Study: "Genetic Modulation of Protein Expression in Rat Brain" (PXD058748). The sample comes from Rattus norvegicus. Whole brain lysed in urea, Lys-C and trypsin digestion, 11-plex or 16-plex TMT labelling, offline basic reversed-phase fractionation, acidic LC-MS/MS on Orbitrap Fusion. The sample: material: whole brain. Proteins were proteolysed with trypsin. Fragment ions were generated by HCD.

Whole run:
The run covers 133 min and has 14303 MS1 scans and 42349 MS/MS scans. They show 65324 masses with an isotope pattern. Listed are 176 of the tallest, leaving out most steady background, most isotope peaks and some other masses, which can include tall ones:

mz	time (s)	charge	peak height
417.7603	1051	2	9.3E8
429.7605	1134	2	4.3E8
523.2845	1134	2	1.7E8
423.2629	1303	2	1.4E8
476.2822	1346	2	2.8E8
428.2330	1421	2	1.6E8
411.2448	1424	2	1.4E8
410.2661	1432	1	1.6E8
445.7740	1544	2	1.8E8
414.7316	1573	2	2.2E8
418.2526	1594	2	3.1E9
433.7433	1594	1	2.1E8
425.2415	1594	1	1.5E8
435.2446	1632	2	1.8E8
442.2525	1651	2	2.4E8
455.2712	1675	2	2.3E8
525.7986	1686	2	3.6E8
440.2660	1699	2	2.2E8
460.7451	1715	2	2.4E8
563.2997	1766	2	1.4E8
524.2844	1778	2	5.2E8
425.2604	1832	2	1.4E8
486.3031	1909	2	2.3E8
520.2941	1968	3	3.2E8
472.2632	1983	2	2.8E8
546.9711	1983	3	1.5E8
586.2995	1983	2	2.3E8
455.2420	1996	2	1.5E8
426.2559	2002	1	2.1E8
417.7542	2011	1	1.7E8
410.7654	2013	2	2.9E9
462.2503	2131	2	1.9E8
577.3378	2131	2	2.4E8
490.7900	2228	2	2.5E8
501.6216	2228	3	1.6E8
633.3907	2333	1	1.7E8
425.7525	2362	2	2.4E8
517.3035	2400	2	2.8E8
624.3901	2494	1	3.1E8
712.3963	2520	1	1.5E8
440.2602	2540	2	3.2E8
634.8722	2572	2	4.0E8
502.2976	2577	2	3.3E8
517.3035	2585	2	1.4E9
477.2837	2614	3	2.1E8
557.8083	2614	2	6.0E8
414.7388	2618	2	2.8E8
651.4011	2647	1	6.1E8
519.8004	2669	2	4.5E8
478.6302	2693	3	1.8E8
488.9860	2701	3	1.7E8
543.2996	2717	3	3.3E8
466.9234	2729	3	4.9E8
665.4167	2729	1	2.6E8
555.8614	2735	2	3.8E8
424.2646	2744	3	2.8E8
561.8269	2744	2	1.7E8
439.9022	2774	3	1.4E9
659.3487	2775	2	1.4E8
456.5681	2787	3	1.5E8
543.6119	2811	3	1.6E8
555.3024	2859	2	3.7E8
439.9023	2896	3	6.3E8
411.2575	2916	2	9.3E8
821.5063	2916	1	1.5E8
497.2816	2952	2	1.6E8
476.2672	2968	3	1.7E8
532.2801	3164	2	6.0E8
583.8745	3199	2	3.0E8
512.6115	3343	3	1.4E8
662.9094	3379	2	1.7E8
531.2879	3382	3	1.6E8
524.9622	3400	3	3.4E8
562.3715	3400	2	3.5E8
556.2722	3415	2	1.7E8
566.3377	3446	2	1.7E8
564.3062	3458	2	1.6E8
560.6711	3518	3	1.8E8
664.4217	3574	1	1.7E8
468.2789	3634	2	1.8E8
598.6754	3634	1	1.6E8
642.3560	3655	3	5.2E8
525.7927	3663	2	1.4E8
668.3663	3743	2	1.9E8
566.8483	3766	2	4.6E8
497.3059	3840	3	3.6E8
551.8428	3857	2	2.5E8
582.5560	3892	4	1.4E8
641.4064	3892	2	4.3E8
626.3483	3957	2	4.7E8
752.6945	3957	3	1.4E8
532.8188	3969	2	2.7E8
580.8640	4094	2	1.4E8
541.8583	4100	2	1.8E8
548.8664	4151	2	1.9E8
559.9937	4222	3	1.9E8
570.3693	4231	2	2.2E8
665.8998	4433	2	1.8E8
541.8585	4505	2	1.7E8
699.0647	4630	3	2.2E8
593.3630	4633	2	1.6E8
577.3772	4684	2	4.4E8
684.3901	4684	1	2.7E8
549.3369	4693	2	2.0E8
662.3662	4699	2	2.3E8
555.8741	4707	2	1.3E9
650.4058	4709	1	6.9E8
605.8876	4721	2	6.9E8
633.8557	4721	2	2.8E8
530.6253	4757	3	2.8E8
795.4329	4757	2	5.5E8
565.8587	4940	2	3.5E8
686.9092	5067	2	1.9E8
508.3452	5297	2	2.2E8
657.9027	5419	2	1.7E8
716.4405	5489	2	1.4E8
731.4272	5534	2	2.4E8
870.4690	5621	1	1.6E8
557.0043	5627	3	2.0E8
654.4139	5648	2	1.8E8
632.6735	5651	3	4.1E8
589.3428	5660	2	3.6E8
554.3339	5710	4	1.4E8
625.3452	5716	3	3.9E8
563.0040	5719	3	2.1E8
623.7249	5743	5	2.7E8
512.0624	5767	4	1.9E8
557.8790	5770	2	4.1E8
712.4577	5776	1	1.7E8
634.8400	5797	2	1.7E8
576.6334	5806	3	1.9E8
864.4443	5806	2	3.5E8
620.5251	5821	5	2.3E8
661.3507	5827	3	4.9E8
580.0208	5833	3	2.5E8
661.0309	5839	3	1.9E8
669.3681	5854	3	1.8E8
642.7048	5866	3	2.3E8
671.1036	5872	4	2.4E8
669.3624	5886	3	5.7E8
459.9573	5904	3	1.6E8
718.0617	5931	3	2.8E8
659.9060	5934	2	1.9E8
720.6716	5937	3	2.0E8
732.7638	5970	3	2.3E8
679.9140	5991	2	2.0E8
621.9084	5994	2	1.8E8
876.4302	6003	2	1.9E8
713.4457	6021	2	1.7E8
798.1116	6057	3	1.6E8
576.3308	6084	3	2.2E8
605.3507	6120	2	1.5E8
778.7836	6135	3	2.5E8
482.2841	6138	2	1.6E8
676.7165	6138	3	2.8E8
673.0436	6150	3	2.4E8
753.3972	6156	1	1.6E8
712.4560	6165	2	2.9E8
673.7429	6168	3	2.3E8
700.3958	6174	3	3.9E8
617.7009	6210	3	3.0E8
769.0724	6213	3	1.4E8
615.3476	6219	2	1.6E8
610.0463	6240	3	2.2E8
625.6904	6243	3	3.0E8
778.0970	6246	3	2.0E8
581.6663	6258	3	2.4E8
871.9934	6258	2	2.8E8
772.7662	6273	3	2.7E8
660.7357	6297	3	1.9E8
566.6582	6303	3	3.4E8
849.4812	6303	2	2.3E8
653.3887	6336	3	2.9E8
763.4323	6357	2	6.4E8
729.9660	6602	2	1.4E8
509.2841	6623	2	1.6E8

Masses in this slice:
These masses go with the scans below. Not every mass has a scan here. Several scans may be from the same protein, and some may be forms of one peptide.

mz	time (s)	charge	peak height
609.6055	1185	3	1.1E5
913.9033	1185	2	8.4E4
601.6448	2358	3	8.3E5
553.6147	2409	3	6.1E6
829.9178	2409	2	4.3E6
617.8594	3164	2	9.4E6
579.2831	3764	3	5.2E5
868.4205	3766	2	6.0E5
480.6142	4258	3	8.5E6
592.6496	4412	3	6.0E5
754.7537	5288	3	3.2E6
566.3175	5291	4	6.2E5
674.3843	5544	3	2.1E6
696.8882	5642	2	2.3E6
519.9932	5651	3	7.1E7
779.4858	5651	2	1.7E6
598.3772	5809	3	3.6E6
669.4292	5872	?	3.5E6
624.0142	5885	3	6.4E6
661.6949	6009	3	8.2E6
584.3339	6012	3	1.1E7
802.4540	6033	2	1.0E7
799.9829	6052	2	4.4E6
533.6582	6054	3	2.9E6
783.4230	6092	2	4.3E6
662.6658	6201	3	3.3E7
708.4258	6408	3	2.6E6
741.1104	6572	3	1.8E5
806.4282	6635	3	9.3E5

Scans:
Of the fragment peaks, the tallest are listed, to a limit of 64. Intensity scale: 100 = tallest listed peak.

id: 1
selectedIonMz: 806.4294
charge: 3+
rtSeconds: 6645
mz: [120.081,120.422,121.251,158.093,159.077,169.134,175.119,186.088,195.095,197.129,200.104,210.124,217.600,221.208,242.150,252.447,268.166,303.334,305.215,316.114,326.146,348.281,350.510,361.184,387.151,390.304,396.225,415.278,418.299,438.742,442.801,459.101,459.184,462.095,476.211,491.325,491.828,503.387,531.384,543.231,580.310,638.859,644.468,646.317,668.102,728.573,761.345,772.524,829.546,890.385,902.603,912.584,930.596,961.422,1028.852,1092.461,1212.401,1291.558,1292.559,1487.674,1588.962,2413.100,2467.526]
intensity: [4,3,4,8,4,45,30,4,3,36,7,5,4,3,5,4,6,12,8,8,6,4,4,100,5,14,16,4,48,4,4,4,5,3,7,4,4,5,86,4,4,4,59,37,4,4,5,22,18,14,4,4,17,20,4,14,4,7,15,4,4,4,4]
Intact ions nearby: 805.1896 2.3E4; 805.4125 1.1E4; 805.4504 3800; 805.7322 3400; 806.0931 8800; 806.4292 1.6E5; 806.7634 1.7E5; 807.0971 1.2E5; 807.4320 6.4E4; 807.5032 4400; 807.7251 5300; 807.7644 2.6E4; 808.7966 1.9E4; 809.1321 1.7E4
Fragment annotation: 175.119 [y1], 361.184 [y3], 476.211 [y4], 646.317 [y6], 761.345 [y7], 890.385 [y8], 961.422 [y9], 1092.461 [y10], 1291.558 [y12], 1487.674 [y14], 418.299 [b1], 531.384 [b2], 644.468 [b3], 772.524 [b4], 829.546 [b5], 930.596 [b6], 158.093 [y1-NH3], 459.184 [y4-NH3], 912.584 [b6-H2O], 390.304 [a1], 503.387 [a2], 902.603 [a6], 159.077 [internal GT], 169.134 [internal PV-CO], 186.088 [internal QG], 197.129 [internal PV], 200.104 [internal AQ], 242.150 [internal LQ], 268.166 [internal PVA], 316.114 [internal AED], 387.151 [internal AEDA], 396.225 [internal PVAQ], 305.215 [intact tag]
Interpretation: (+304.21)-ILLQGTPVAQMAEDAVDGER, 99%
Protein: Complement C3 (C3, P01026)

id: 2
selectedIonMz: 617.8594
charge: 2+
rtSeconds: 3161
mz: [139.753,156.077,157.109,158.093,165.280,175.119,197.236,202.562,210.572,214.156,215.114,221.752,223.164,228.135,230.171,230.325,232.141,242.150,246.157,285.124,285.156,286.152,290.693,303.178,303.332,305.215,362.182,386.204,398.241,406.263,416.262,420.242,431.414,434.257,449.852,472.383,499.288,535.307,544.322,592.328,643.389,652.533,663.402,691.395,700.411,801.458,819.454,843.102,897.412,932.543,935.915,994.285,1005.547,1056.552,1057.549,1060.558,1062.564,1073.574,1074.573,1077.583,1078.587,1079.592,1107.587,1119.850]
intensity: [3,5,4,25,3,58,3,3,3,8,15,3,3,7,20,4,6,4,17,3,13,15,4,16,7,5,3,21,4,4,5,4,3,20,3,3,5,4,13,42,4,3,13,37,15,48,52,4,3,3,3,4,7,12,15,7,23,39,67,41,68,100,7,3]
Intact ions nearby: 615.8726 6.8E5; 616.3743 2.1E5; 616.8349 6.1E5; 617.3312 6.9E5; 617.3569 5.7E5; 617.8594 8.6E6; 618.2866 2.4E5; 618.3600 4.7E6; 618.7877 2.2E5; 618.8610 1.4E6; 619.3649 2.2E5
Fragment annotation: 175.119 [y1], 232.141 [y2], 303.178 [y3], 416.262 [y4], 544.322 [y5], 643.389 [y6], 700.411 [y7], 801.458 [y8], 434.257 [b1], 535.307 [b2], 592.328 [b3], 691.395 [b4], 819.454 [b5], 932.543 [b6], 157.109 [y1-H2O], 158.093 [y1-NH3], 215.114 [y2-NH3], 286.152 [y3-NH3], 406.263 [a1], 663.402 [a4], 242.150 [internal IAG], 285.156 [internal GVQ], 386.204 [internal TGVQ], 398.241 [internal GVQI], 305.215 [intact tag]
Interpretation: (+304.21)-ETGVQIAGR, 99%
Protein: C-1-tetrahydrofolate synthase, cytoplasmic (Mthfd1, P27653)

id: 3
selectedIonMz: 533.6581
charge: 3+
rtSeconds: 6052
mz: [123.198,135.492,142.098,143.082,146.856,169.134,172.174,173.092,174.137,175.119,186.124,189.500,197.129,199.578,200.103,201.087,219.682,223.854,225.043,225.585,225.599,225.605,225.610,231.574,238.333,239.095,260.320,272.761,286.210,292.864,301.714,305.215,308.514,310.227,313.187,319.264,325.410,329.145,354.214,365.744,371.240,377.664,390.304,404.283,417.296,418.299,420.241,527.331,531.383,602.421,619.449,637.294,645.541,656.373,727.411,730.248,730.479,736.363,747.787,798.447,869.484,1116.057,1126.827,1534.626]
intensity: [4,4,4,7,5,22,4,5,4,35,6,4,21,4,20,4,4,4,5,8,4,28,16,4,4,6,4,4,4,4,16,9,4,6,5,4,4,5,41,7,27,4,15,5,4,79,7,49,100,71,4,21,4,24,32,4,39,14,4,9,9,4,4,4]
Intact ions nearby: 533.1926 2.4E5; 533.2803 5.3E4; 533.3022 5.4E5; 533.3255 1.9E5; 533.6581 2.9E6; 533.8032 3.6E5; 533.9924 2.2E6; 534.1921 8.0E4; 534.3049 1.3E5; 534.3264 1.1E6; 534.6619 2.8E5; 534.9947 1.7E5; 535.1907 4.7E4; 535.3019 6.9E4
Fragment annotation: 175.119 [y1], 371.240 [y3], 186.124 [y3^2], 527.331 [y5], 656.373 [y6], 727.411 [y7], 798.447 [y8], 869.484 [y9], 418.299 [b1], 531.383 [b2], 602.421 [b3], 730.479 [b4], 354.214 [y3-NH3], 390.304 [a1], 143.082 [internal AA], 169.134 [internal VP-CO], 173.092 [internal AE-CO], 197.129 [internal VP], 200.103 [internal AQ], 201.087 [internal AE], 313.187 [internal LAQ], 329.145 [internal AAEG], 305.215 [intact tag]
Interpretation: (+304.21)-ILAQAAAEGVPVR, 99%
Protein: Protein YIF1B (Yif1b, Q6PEC3)

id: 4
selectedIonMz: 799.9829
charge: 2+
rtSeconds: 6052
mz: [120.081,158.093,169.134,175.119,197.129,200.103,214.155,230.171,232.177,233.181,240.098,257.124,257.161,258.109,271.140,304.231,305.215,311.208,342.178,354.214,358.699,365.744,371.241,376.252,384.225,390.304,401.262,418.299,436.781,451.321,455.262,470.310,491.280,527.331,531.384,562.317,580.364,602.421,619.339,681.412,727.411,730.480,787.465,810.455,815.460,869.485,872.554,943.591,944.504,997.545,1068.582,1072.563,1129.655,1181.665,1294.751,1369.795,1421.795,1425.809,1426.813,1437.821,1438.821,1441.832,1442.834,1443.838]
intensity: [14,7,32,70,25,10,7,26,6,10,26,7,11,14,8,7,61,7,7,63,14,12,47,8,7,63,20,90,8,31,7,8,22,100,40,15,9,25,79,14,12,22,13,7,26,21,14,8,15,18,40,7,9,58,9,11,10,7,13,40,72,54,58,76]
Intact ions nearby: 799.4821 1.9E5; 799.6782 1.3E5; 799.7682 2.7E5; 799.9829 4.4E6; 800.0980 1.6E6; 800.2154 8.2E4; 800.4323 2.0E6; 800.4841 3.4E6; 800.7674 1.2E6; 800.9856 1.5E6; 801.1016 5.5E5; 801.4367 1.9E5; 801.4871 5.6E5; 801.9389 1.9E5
Same neutral mass as scan 3, at another charge and at about the same time. The peaks in common include scan 3's b2, b3, b4, y1, y3, y5, y7 and y9.
Fragment annotation: 175.119 [y1], 371.241 [y3], 470.310 [y4], 527.331 [y5], 727.411 [y7], 869.485 [y9], 997.545 [y10], 1068.582 [y11], 1181.665 [y12], 418.299 [b1], 531.384 [b2], 602.421 [b3], 730.480 [b4], 872.554 [b6], 943.591 [b7], 1129.655 [b9], 158.093 [y1-NH3], 257.161 [y2-NH3], 354.214 [y3-NH3], 390.304 [a1], 169.134 [internal VP-CO], 197.129 [internal VP], 200.103 [internal AQ], 240.098 [internal AEG-H2O], 258.109 [internal AEG], 271.140 [internal AQA], 342.178 [internal AQAA], 384.225 [internal LAQA], 305.215 [intact tag]
Interpretation: (+304.21)-ILAQAAAEGVPVR, 99%
Protein: Protein YIF1B (Yif1b, Q6PEC3)

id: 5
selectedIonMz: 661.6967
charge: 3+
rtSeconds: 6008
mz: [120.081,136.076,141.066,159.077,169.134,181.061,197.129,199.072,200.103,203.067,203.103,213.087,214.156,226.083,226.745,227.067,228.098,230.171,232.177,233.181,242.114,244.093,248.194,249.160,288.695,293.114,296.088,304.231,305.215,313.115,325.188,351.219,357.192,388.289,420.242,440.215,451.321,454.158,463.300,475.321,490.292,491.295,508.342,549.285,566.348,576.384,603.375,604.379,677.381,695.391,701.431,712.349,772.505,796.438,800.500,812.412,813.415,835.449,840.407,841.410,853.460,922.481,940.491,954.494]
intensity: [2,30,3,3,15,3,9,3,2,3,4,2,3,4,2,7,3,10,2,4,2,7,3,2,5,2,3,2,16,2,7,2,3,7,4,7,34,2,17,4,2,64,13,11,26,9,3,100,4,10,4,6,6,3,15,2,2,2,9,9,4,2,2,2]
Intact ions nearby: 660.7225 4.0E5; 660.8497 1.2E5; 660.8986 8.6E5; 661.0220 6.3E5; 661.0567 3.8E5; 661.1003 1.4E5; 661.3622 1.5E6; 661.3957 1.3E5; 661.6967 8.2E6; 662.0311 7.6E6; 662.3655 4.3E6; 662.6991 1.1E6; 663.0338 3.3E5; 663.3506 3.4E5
Fragment annotation: 451.321 [y1], 566.348 [y2], 695.391 [y3], 796.438 [y4], 853.460 [y5], 940.491 [y6], 491.295 [b1], 604.379 [b2], 701.431 [b3], 800.500 [b4], 677.381 [y3-H2O], 835.449 [y5-H2O], 922.481 [y6-H2O], 463.300 [a1], 576.384 [a2], 772.505 [a4], 141.066 [internal GT-H2O], 159.077 [internal GT], 169.134 [internal PV-CO], 197.129 [internal PV], 203.067 [internal DS], 244.093 [internal QD], 325.188 [internal PVQ], 440.215 [internal PVQD], 305.215 [intact tag]
Interpretation: (+304.21)-WLPVQDSGTEDK(+304.21), 99%
Protein: Signal peptidase complex subunit 1 (Spcs1, D3ZFK5)

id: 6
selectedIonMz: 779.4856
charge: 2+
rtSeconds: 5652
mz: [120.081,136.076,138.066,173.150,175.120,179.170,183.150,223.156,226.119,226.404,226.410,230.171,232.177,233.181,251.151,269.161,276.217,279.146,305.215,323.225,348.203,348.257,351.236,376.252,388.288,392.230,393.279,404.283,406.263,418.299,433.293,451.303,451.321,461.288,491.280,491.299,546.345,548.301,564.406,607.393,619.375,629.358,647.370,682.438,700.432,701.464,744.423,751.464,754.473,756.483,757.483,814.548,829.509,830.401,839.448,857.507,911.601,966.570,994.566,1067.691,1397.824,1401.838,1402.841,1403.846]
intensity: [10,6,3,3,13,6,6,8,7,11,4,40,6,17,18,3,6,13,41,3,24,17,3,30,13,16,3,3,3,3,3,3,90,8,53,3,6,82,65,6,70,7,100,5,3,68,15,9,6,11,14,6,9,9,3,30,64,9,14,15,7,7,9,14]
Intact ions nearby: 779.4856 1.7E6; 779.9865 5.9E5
Fragment annotation: 451.321 [y1], 564.406 [y2], 701.464 [y3], 814.548 [y4], 911.601 [y5], 1067.691 [y7], 376.252 [b1], 491.280 [b2], 548.301 [b3], 647.370 [b4], 744.423 [b5], 857.507 [b6], 994.566 [b7], 629.358 [b4-H2O], 348.257 [a1], 619.375 [a4], 829.509 [a6], 966.570 [a7], 223.156 [internal IH-CO], 251.151 [internal IH], 348.203 [internal PIH], 461.288 [internal PIHL], 305.215 [intact tag]
Interpretation: (+304.21)-ADGVPIHLK(+304.21), 99%
Protein: Cytochrome c oxidase subunit 7A2-like, mitochondrial (Cox7a2l_predicted, A6H9M3)

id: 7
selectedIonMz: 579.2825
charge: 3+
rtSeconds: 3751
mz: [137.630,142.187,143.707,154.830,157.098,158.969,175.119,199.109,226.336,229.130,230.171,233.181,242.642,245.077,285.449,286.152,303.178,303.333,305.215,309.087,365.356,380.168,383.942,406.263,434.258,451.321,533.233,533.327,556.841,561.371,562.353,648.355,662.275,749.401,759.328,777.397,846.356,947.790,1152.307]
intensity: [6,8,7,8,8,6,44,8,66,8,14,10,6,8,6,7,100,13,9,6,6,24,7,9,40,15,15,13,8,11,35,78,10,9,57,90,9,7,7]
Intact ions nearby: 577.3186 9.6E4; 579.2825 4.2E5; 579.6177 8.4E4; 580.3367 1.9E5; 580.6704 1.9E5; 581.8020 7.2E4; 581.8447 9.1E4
Fragment annotation: 175.119 [y1], 303.178 [y2], 533.233 [y4], 662.275 [y5], 759.328 [y6], 380.168 [y6^2], 846.356 [y7], 434.258 [b1], 533.327 [b2], 648.355 [b3], 777.397 [b4], 286.152 [y2-NH3], 406.263 [a1], 749.401 [a4], 245.077 [internal DE], 305.215 [intact tag]
Interpretation: (+304.21)-EVDEISPEDDQR, 99%
Protein: RNA-binding protein 15 (Rbm15, M0R3Z8)

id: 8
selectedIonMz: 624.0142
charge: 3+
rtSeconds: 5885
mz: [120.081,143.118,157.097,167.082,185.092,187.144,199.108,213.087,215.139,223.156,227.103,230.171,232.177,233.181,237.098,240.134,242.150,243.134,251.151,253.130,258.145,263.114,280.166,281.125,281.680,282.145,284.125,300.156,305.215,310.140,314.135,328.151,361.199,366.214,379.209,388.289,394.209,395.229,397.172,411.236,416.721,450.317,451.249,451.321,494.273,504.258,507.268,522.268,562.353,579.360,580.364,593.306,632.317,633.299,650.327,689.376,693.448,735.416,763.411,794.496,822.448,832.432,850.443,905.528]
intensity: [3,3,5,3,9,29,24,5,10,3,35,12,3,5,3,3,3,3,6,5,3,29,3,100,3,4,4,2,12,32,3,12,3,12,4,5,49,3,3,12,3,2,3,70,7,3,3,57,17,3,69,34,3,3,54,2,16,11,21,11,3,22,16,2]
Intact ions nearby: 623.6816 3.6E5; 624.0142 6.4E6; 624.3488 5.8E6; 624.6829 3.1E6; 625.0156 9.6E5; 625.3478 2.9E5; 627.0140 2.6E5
Fragment annotation: 451.321 [y1], 580.364 [y2], 693.448 [y3], 794.496 [y4], 281.125 [b2], 394.209 [b3], 522.268 [b4], 593.306 [b5], 650.327 [b6], 763.411 [b7], 850.443 [b8], 562.353 [y2-H2O], 281.680 [y2-H2O^2], 905.528 [y5-H2O], 263.114 [b2-H2O], 504.258 [b4-H2O], 632.317 [b6-H2O], 633.299 [b6-NH3], 832.432 [b8-H2O], 416.721 [b8-H2O^2], 253.130 [a2], 366.214 [a3], 494.273 [a4], 735.416 [a7], 822.448 [a8], 157.097 [internal SP-CO], 167.082 [internal SP-H2O], 185.092 [internal SP], 187.144 [internal TL-CO], 199.108 [internal PE-CO], 215.139 [internal TL], 223.156 [internal HL-CO], 227.103 [internal PE], 240.134 [internal GLS-H2O], 242.150 [internal LQ], 243.134 [internal LE], 251.151 [internal HL], 258.145 [internal GLS], 310.140 [internal PET-H2O], 314.135 [internal SPE], 328.151 [internal PET], 379.209 [internal HLQ], 305.215 [intact tag]
Interpretation: (+42.01)-THLQAGLSPETLEK(+304.21), 99%
Protein: Clavesin-2 (Clvs2, A6JUQ6)

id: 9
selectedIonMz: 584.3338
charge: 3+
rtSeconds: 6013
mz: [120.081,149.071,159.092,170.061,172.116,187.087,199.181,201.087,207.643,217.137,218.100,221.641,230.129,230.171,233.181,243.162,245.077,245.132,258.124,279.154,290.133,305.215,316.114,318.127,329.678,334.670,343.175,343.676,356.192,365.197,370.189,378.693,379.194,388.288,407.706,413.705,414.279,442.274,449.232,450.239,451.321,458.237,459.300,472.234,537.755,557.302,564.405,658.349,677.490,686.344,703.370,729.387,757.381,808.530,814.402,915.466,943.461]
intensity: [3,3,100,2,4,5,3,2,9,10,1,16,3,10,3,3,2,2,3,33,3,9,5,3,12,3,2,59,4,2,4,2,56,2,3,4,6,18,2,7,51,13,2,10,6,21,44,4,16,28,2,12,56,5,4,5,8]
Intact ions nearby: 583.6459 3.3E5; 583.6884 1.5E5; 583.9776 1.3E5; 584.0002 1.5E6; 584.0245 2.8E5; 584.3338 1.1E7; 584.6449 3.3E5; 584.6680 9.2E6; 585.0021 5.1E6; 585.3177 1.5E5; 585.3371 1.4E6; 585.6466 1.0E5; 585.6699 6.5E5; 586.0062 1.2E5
Fragment annotation: 451.321 [y1], 564.405 [y2], 677.490 [y3], 808.530 [y4], 442.274 [b1], 221.641 [b1^2], 557.302 [b2], 279.154 [b2^2], 686.344 [b3], 343.676 [b3^2], 757.381 [b4], 379.194 [b4^2], 943.461 [b5], 472.234 [b5^2], 537.755 [b6^2], 334.670 [b3-H2O^2], 370.189 [b4-H2O^2], 414.279 [a1], 658.349 [a3], 729.387 [a4], 915.466 [a5], 201.087 [internal EA], 217.137 [internal MI-CO], 230.129 [internal AW-CO], 245.077 [internal DE], 245.132 [internal MI], 258.124 [internal AW], 290.133 [internal WM-CO], 316.114 [internal DEA], 318.127 [internal WM], 159.092 [immonium W], 305.215 [intact tag]
Interpretation: (+304.21)-HDEAWMILK(+304.21), 99%
Protein: Synaptic vesicle glycoprotein 2B (Sv2b, Q63564) (or a close relative)

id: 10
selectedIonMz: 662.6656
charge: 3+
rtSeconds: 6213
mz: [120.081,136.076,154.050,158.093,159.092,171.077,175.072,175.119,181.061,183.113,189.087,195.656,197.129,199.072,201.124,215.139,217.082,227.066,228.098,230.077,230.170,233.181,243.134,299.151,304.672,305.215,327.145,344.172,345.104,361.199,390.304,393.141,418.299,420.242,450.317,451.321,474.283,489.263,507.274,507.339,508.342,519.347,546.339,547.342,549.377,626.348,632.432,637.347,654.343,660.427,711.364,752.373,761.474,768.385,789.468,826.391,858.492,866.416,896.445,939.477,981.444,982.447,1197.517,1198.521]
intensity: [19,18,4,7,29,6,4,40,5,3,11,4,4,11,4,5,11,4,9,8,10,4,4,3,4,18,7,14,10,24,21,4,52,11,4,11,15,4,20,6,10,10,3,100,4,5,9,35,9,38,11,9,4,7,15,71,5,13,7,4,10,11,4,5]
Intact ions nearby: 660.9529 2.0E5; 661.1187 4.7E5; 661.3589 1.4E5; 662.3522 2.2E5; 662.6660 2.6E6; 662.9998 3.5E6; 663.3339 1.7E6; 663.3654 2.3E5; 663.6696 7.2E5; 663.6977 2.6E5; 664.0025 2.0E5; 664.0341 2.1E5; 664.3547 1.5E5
Fragment annotation: 175.119 [y1], 361.199 [y2], 474.283 [y3], 637.347 [y4], 752.373 [y5], 866.416 [y6], 981.444 [y7], 1197.517 [y9], 418.299 [b1], 547.342 [b2], 660.427 [b3], 789.468 [b4], 158.093 [y1-NH3], 344.172 [y2-NH3], 858.492 [b5-H2O], 390.304 [a1], 519.347 [a2], 632.432 [a3], 761.474 [a4], 189.087 [internal ES-CO], 199.072 [internal ES-H2O], 215.139 [internal EL-CO], 217.082 [internal ES], 230.077 [internal DN], 243.134 [internal EL], 345.104 [internal DND], 393.141 [internal NDY], 136.076 [immonium Y], 159.092 [immonium W], 305.215 [intact tag], 982.447 [y7 13C], 1198.521 [y9 13C]
Interpretation: (+304.21)-IELESEDNDYLWR, 99%
Protein: Isoform 3 of Electrogenic sodium bicarbonate cotransporter 1 (Slc4a4, Q9JI66-3) (or a close relative)

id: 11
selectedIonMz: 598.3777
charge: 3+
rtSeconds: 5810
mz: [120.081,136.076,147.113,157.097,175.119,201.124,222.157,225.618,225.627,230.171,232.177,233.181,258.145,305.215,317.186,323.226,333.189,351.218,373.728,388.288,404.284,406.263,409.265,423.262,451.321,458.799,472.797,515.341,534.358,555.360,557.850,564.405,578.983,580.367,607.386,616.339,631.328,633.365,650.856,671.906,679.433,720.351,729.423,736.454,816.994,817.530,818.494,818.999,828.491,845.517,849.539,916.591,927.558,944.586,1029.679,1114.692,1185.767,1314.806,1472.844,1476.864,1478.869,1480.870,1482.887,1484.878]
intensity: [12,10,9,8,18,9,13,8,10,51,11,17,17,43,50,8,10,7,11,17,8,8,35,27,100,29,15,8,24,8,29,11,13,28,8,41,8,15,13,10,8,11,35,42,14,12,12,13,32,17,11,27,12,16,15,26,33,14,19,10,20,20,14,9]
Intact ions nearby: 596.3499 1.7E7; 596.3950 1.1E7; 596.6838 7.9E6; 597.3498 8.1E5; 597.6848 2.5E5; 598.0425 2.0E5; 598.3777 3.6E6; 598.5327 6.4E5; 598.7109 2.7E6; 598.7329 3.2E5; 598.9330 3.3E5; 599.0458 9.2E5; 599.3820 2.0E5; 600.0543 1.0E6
Fragment annotation: 451.321 [y1], 580.367 [y2], 679.433 [y3], 736.454 [y4], 849.539 [y5], 633.365 [b3], 317.186 [b3^2], 373.728 [b4^2], 845.517 [b5], 423.262 [b5^2], 944.586 [b6], 472.797 [b6^2], 1114.692 [b8], 557.850 [b8^2], 607.386 [b9^2], 671.906 [b10^2], 515.341 [y7-H2O^2], 616.339 [b3-NH3], 729.423 [b4-NH3], 828.491 [b5-NH3], 927.558 [b6-NH3], 916.591 [a6], 157.097 [internal GV], 305.215 [intact tag]
Interpretation: (+304.21)-GRDIVVLGVEK(+304.21), 99%
Protein: Proteasome subunit alpha type-7 (Psma7, P48004)

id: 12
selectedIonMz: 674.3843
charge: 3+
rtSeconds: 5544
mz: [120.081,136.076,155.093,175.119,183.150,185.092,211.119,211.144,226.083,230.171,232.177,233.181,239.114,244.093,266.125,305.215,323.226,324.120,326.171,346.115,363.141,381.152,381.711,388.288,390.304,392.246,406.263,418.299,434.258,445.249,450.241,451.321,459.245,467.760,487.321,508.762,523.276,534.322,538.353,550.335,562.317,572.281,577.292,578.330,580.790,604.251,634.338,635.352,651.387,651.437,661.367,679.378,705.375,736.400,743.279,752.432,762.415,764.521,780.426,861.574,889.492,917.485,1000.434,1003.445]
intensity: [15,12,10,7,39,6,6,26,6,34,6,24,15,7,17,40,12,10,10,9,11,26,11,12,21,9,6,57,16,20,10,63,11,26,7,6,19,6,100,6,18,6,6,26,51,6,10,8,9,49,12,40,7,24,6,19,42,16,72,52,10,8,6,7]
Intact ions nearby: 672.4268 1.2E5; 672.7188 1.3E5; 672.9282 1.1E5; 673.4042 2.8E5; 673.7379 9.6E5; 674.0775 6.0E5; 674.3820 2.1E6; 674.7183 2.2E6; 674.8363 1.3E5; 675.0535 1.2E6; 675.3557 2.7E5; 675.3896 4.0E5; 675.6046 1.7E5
Fragment annotation: 451.321 [y1], 538.353 [y2], 651.437 [y3], 764.521 [y4], 861.574 [y5], 418.299 [b1], 578.330 [b2], 679.378 [b3], 780.426 [b4], 917.485 [b5], 459.245 [b5^2], 523.276 [b6^2], 580.790 [b7^2], 661.367 [b3-H2O], 762.415 [b4-H2O], 450.241 [b5-H2O^2], 572.281 [b7-NH3^2], 390.304 [a1], 550.335 [a2], 651.387 [a3], 752.432 [a4], 889.492 [a5], 183.150 [internal PL-CO], 211.119 [internal TH-CO], 211.144 [internal PL], 239.114 [internal TH], 244.093 [internal QD], 266.125 [internal HQ], 326.171 [internal DPL], 381.152 [internal HQD], 305.215 [intact tag]
Interpretation: (+304.21)-IC(+57.02)TTHQDPLLSK(+304.21), 99%
Protein: Consortin, connexin sorting protein (Cnst, A0A8I5ZKG8)

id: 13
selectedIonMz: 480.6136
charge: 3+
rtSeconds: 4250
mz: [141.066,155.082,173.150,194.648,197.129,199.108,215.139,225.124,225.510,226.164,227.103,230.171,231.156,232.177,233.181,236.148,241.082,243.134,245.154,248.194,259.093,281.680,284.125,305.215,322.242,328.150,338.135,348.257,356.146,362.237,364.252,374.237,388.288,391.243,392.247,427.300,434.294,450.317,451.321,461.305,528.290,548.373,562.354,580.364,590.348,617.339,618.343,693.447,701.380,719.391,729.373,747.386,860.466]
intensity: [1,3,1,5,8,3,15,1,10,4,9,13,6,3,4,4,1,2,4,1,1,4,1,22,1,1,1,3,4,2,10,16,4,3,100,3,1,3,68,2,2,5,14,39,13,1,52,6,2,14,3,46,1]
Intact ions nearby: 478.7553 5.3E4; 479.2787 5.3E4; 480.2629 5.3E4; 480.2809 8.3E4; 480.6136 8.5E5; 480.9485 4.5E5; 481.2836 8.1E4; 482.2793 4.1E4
Fragment annotation: 451.321 [y1], 226.164 [y1^2], 580.364 [y2], 693.447 [y3], 392.247 [b1], 618.343 [b3], 747.386 [b4], 860.466 [b5], 434.294 [y1-NH3], 562.354 [y2-H2O], 281.680 [y2-H2O^2], 729.373 [b4-H2O], 364.252 [a1], 461.305 [a2], 590.348 [a3], 719.391 [a4], 199.108 [internal PE-CO], 215.139 [internal EI-CO], 225.124 [internal EI-H2O], 227.103 [internal PE], 241.082 [internal EE-H2O], 243.134 [internal EI], 259.093 [internal EE], 338.135 [internal PEE-H2O], 356.146 [internal PEE], 305.215 [intact tag]
Interpretation: (+304.21)-SPEEIEK(+304.21), 80% / (+304.21)-SPEELEK(+304.21), 15%
Protein: Proteasome subunit alpha type-7 (Psma7, P48004) (or a close relative)

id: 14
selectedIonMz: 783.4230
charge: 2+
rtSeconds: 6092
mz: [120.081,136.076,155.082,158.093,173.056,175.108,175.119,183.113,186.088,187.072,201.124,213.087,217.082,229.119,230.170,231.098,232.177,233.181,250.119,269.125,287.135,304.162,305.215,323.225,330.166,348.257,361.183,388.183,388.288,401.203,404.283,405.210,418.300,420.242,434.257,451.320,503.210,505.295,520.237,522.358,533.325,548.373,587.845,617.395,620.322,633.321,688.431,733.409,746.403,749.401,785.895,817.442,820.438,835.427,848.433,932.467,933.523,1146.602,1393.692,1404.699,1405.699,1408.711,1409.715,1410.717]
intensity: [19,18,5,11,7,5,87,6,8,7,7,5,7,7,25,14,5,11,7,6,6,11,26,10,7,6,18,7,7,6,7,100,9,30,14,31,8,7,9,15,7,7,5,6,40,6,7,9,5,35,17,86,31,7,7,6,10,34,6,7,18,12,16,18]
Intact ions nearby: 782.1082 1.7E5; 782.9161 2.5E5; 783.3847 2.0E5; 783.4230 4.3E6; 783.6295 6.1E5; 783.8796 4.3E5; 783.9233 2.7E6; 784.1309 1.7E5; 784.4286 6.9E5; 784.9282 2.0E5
Fragment annotation: 175.119 [y1], 304.162 [y2], 405.210 [y3], 520.237 [y4], 633.321 [y5], 746.403 [y6], 817.442 [y7], 932.467 [y8], 1146.602 [y10], 420.242 [b1], 533.325 [b2], 749.401 [b4], 820.438 [b5], 933.523 [b6], 158.093 [y1-NH3], 287.135 [y2-NH3], 388.183 [y3-NH3], 503.210 [y4-NH3], 187.072 [internal DA], 201.124 [internal LD-CO], 213.087 [internal TE-H2O], 217.082 [internal TD], 229.119 [internal LD], 231.098 [internal TE], 330.166 [internal LTD], 401.203 [internal LTDA], 305.215 [intact tag]
Interpretation: (+304.21)-DLTDALLDTER, 99%
Protein: Autophagy related 2A (Atg2a, A0A8I6A310)

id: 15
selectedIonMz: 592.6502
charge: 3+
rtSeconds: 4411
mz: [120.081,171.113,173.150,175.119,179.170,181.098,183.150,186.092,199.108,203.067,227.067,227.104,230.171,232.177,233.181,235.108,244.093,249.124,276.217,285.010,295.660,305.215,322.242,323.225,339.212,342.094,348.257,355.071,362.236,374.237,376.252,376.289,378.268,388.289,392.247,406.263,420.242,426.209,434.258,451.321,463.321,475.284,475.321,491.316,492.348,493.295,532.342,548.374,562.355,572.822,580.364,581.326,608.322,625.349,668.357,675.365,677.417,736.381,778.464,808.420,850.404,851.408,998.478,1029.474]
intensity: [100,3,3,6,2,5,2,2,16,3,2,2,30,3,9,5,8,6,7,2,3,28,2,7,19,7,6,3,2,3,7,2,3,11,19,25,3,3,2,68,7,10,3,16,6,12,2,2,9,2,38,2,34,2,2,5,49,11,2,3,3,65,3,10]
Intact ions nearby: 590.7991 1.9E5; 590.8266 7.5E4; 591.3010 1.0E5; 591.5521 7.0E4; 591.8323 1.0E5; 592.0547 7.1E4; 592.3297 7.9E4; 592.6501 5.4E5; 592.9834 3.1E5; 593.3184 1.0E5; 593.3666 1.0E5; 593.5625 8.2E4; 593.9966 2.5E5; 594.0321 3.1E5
Fragment annotation: 451.321 [y1], 580.364 [y2], 677.417 [y3], 339.212 [y3^2], 778.464 [y4], 406.263 [b1], 493.295 [b2], 608.322 [b3], 736.381 [b4], 851.408 [b5], 998.478 [b6], 562.355 [y2-H2O], 475.284 [b2-H2O], 378.268 [a1], 171.113 [internal TP-CO], 181.098 [internal TP-H2O], 199.108 [internal TP], 203.067 [internal SD], 227.104 [internal PE], 244.093 [internal DQ], 249.124 [internal FT], 120.081 [immonium F], 305.215 [intact tag]
Interpretation: (+304.21)-TSDQDFTPEK(+304.21), 99%
Protein: Hepatoma-derived growth factor-related protein 2 (Hdgfl2, Q925G1)

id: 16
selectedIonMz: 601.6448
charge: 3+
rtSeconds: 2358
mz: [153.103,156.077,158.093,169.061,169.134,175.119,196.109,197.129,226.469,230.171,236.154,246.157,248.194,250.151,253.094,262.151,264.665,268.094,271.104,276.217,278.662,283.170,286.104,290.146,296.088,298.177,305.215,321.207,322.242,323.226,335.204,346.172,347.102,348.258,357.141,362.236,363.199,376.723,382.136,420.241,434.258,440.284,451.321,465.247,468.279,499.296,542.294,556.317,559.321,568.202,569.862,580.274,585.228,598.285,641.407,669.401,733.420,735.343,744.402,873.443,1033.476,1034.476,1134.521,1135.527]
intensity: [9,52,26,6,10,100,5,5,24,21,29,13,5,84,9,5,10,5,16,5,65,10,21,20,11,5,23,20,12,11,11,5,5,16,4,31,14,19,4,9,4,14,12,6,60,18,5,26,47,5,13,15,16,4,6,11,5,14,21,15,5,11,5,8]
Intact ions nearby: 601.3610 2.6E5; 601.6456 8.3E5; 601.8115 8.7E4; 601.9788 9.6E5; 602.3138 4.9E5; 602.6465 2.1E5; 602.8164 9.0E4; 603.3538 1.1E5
Fragment annotation: 175.119 [y1], 262.151 [y2], 363.199 [y3], 559.321 [y5], 744.402 [y7], 873.443 [y8], 1033.476 [y9], 1134.521 [y10], 362.236 [b1], 499.296 [b2], 250.151 [b2^2], 556.317 [b3], 278.662 [b3^2], 669.401 [b4], 335.204 [b4^2], 158.093 [y1-NH3], 346.172 [y3-NH3], 542.294 [y5-NH3], 376.723 [b5-H2O^2], 641.407 [a4], 169.134 [internal PV-CO], 197.129 [internal PV], 298.177 [internal PVT], 347.102 [internal C(+57.02)EG], 305.215 [intact tag]
Interpretation: (+304.21)-GHGLTC(+57.02)EGQPVTSR, 99%
Protein: FGGY carbohydrate kinase domain-containing protein (Fggy, F1LSP9)

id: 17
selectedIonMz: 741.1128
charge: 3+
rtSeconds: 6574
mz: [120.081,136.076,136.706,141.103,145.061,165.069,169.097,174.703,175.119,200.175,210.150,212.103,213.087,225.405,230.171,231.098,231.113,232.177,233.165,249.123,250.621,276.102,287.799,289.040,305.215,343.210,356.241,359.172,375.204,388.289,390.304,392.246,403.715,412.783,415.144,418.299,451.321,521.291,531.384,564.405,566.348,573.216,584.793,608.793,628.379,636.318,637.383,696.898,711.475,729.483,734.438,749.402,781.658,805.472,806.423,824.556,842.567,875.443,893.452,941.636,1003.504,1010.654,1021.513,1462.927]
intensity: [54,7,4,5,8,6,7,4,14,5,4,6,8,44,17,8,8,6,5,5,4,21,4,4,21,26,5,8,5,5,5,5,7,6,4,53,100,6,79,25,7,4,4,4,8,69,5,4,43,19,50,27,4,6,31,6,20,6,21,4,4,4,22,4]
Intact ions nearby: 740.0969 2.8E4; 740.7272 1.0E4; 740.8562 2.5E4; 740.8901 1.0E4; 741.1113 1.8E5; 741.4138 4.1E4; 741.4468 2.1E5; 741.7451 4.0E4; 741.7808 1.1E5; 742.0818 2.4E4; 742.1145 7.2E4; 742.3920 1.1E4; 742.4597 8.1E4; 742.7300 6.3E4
Fragment annotation: 451.321 [y1], 566.348 [y2], 637.383 [y3], 734.438 [y4], 805.472 [y5], 418.299 [b1], 531.384 [b2], 729.483 [b4], 842.567 [b5], 941.636 [b6], 711.475 [b4-H2O], 824.556 [b5-H2O], 1010.654 [b7-H2O], 390.304 [a1], 141.103 [internal AP-CO], 169.097 [internal AP], 276.102 [internal M(+15.99)Q], 305.215 [intact tag]
Interpretation: (+304.21)-LIPTLVSIM(+15.99)QAPADK(+304.21), 99%
Protein: Importin 9 (Ipo9, D4A857)

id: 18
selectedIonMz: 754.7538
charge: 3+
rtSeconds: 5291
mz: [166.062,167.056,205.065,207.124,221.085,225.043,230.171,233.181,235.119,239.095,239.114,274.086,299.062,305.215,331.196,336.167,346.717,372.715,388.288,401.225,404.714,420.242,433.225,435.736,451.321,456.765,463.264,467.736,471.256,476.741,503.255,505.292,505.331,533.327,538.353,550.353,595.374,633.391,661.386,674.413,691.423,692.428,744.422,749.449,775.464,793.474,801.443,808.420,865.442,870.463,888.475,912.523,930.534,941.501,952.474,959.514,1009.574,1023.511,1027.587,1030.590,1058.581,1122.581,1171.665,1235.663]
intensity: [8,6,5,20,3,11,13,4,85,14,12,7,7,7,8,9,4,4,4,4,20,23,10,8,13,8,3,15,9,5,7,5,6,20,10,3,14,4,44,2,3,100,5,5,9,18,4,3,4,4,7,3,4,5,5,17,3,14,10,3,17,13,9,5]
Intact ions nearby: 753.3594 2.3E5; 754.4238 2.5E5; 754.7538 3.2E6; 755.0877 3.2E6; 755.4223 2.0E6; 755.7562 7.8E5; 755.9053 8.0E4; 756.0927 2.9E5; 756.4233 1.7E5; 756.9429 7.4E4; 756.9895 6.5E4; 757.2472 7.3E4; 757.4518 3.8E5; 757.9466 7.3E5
Fragment annotation: 451.321 [y1], 538.353 [y2], 595.374 [y3], 692.428 [y4], 346.717 [y4^2], 793.474 [y5], 930.534 [y6], 1027.587 [y7], 801.443 [y13^2], 420.242 [b1], 533.327 [b2], 661.386 [b3], 808.420 [b4], 865.442 [b5], 952.474 [b6], 1023.511 [b7], 1122.581 [b8], 1235.663 [b9], 674.413 [y4-H2O], 775.464 [y5-H2O], 912.523 [y6-H2O], 456.765 [y6-H2O^2], 1009.574 [y7-H2O], 505.292 [y7-H2O^2], 744.422 [b4-CH4SO], 888.475 [b6-CH4SO], 959.514 [b7-CH4SO], 1058.581 [b8-CH4SO], 1171.665 [b9-CH4SO], 505.331 [a2], 633.391 [a3], 205.065 [internal M(+15.99)G], 207.124 [internal PH-CO], 235.119 [internal PH], 239.114 [internal HT], 336.167 [internal PHT], 305.215 [intact tag]
Interpretation: (+304.21)-DIQM(+15.99)GSAVLPHTPGSK(+304.21), 99%
Protein: Receptor-type tyrosine-protein phosphatase zeta (Ptprz1, Q62656)

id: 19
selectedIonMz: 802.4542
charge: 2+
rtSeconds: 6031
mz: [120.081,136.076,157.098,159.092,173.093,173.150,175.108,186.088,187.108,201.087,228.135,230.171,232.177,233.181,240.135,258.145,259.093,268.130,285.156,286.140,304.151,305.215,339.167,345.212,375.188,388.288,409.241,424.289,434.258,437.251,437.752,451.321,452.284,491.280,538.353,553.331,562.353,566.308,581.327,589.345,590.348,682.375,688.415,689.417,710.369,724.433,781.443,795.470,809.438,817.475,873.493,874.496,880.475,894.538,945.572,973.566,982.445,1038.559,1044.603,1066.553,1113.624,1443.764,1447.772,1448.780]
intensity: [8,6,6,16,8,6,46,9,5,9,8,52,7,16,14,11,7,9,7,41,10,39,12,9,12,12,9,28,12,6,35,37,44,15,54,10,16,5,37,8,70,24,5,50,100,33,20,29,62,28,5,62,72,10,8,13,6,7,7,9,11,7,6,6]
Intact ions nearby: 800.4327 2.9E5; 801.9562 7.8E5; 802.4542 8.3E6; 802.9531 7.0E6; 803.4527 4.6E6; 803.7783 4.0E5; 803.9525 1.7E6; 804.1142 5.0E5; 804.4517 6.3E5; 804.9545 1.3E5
Fragment annotation: 451.321 [y1], 538.353 [y2], 724.433 [y3], 795.470 [y4], 894.538 [y5], 452.284 [b1], 581.327 [b2], 710.369 [b3], 809.438 [b4], 880.475 [b5], 1066.553 [b6], 424.289 [a1], 553.331 [a2], 682.375 [a3], 781.443 [a4], 1038.559 [a6], 259.093 [internal EE], 120.081 [immonium F], 159.092 [immonium W], 305.215 [intact tag]
Interpretation: (+304.21)-FEEVAWSK(+304.21), 99%
Protein: Neuroligin-3 (Nlgn3, Q62889)

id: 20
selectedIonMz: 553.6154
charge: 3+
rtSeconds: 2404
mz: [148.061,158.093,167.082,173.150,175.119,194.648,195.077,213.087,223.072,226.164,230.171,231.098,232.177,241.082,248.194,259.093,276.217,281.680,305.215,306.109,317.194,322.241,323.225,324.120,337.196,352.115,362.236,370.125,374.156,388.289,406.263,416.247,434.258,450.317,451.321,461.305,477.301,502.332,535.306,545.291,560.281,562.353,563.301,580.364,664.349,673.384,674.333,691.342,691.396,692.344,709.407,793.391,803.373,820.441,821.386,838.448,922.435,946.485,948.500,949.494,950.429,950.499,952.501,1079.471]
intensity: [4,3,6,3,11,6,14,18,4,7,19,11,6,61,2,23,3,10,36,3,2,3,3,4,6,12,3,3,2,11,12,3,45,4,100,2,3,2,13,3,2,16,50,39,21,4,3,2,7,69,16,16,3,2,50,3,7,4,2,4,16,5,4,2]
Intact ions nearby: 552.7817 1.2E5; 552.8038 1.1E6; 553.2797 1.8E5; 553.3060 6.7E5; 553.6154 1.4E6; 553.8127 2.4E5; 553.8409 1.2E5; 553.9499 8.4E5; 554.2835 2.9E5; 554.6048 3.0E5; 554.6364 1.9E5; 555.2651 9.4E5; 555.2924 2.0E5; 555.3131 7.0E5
Fragment annotation: 451.321 [y1], 226.164 [y1^2], 580.364 [y2], 709.407 [y3], 838.448 [y4], 434.258 [b1], 563.301 [b2], 692.344 [b3], 821.386 [b4], 950.429 [b5], 1079.471 [b6], 562.353 [y2-H2O], 281.680 [y2-H2O^2], 691.396 [y3-H2O], 820.441 [y4-H2O], 545.291 [b2-H2O], 674.333 [b3-H2O], 803.373 [b4-H2O], 406.263 [a1], 535.306 [a2], 664.349 [a3], 793.391 [a4], 922.435 [a5], 231.098 [internal EE-CO], 241.082 [internal EE-H2O], 259.093 [internal EE], 305.215 [intact tag]
Interpretation: (+304.21)-EEEEEEEK(+304.21), 99%
Protein: 6-phosphogluconate dehydrogenase, decarboxylating (Q7TP11) (or a close relative)

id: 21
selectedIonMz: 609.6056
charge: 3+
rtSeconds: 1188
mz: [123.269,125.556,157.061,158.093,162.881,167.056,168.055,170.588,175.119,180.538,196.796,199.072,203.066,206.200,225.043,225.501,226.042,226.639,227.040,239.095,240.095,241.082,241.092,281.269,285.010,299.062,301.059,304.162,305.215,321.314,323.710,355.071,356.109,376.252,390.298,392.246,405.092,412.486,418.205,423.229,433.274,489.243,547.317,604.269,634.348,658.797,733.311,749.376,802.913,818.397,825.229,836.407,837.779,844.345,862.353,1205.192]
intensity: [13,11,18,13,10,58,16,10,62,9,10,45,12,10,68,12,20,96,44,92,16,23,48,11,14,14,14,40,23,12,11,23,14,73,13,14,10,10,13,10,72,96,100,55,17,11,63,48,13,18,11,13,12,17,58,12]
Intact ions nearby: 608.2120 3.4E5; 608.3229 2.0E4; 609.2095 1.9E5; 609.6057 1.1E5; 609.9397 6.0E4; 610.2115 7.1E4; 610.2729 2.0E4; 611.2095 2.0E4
Fragment annotation: 175.119 [y1], 304.162 [y2], 418.205 [y3], 489.243 [y4], 604.269 [y5], 733.311 [y6], 862.353 [y7], 376.252 [b1], 433.274 [b2], 547.317 [b3], 634.348 [b4], 749.376 [b5], 836.407 [b6], 158.093 [y1-NH3], 844.345 [y7-H2O], 818.397 [b6-H2O], 203.066 [internal SD], 305.215 [intact tag]
Interpretation: (+304.21)-AGNSDSEEEDANER, 99%
Protein: WASH complex subunit 2 (Washc2, Q80X08)

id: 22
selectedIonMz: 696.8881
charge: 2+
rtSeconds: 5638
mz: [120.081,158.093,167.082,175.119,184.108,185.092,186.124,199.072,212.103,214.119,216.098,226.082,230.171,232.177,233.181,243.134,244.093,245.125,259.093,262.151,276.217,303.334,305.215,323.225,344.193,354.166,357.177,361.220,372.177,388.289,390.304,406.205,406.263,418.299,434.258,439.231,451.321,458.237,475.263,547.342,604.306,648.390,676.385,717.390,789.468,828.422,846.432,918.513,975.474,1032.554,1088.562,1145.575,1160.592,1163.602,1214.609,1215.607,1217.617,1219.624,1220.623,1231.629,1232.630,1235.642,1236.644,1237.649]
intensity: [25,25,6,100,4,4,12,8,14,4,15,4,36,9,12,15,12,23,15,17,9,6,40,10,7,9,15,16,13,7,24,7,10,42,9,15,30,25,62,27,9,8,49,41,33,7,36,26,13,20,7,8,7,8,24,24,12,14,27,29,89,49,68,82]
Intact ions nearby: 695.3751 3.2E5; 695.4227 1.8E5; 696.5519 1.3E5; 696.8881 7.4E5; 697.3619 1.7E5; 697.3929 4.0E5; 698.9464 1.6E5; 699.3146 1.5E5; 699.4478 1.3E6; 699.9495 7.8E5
Fragment annotation: 175.119 [y1], 262.151 [y2], 361.220 [y3], 475.263 [y4], 604.306 [y5], 717.390 [y6], 846.432 [y7], 975.474 [y8], 418.299 [b1], 547.342 [b2], 676.385 [b3], 789.468 [b4], 918.513 [b5], 1032.554 [b6], 158.093 [y1-NH3], 245.125 [y2-NH3], 344.193 [y3-NH3], 458.237 [y4-NH3], 828.422 [y7-H2O], 390.304 [a1], 648.390 [a3], 186.124 [internal NV-CO], 214.119 [internal NV], 216.098 [internal EN-CO], 226.082 [internal EN-H2O], 243.134 [internal EL], 244.093 [internal EN], 259.093 [internal EE], 354.166 [internal EEL-H2O], 357.177 [internal LEN], 372.177 [internal EEL], 305.215 [intact tag]
Interpretation: (+304.21)-LEELENVSR, 99%
Protein: RNA helicase (Rig1, A0A8I6GKW7)

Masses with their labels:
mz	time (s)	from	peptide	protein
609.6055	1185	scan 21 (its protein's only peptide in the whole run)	(+304.21)-AGNSDSEEEDANER	Washc2 (rests on one peptide)
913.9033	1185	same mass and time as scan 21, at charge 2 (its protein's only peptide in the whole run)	(+304.21)-AGNSDSEEEDANER	Washc2 (rests on one peptide)
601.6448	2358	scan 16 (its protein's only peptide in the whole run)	(+304.21)-GHGLTC(+57.02)EGQPVTSR	Fggy (rests on one peptide)
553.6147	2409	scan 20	(+304.21)-EEEEEEEK(+304.21)	6-phosphogluconate dehydrogenase, decarboxylating (Q7TP11) (or a close relative)
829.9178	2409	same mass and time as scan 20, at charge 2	(+304.21)-EEEEEEEK(+304.21)	6-phosphogluconate dehydrogenase, decarboxylating (Q7TP11) (or a close relative)
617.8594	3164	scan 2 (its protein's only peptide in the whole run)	(+304.21)-ETGVQIAGR	Mthfd1 (rests on one peptide)
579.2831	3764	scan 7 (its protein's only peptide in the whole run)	(+304.21)-EVDEISPEDDQR	Rbm15 (rests on one peptide)
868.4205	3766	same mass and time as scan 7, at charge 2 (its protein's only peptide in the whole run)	(+304.21)-EVDEISPEDDQR	Rbm15 (rests on one peptide)
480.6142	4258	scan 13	(+304.21)-SPEEIEK(+304.21) (I or L uncertain)	Psma7 (or a close relative)
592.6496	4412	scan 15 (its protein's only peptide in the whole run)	(+304.21)-TSDQDFTPEK(+304.21)	Hdgfl2 (rests on one peptide)
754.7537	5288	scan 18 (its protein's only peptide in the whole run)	(+304.21)-DIQM(+15.99)GSAVLPHTPGSK(+304.21)	Ptprz1 (rests on one peptide)
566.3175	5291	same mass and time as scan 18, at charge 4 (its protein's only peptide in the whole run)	(+304.21)-DIQM(+15.99)GSAVLPHTPGSK(+304.21)	Ptprz1 (rests on one peptide)
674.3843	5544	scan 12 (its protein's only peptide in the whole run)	(+304.21)-IC(+57.02)TTHQDPLLSK(+304.21)	Cnst (rests on one peptide)
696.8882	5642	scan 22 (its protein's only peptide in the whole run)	(+304.21)-LEELENVSR	Rig1 (rests on one peptide)
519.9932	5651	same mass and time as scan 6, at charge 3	(+304.21)-ADGVPIHLK(+304.21)	Cytochrome c oxidase subunit 7A2-like, mitochondrial (A6H9M3)
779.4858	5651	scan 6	(+304.21)-ADGVPIHLK(+304.21)	Cytochrome c oxidase subunit 7A2-like, mitochondrial (A6H9M3)
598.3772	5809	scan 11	(+304.21)-GRDIVVLGVEK(+304.21)	Psma7
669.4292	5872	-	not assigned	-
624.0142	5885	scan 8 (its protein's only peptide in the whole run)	(+42.01)-THLQAGLSPETLEK(+304.21)	Clvs2 (rests on one peptide)
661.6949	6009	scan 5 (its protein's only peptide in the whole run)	(+304.21)-WLPVQDSGTEDK(+304.21)	Spcs1 (rests on one peptide)
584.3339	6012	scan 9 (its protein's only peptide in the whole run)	(+304.21)-HDEAWMILK(+304.21)	Sv2b (or a close relative) (rests on one peptide)
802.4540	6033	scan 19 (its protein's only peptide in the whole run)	(+304.21)-FEEVAWSK(+304.21)	Nlgn3 (rests on one peptide)
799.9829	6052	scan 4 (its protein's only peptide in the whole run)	(+304.21)-ILAQAAAEGVPVR	Yif1b (rests on one peptide)
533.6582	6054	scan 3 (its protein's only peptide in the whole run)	(+304.21)-ILAQAAAEGVPVR	Yif1b (rests on one peptide)
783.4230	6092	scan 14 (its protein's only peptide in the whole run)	(+304.21)-DLTDALLDTER	Atg2a (rests on one peptide)
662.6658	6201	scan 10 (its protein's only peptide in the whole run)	(+304.21)-IELESEDNDYLWR	Slc4a4 (or a close relative) (rests on one peptide)
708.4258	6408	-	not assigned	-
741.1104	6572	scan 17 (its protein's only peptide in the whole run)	(+304.21)-LIPTLVSIM(+15.99)QAPADK(+304.21)	Ipo9 (rests on one peptide)
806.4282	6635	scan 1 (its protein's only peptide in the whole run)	(+304.21)-ILLQGTPVAQMAEDAVDGER	C3 (rests on one peptide)

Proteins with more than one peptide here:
- Scans 11 and 13: 2 peptides of Proteasome subunit alpha type-7 (Psma7, P48004). These scans cover residues 37-47 and 227-233 of its 254 residues. 1 of the peptides could also come from a close relative.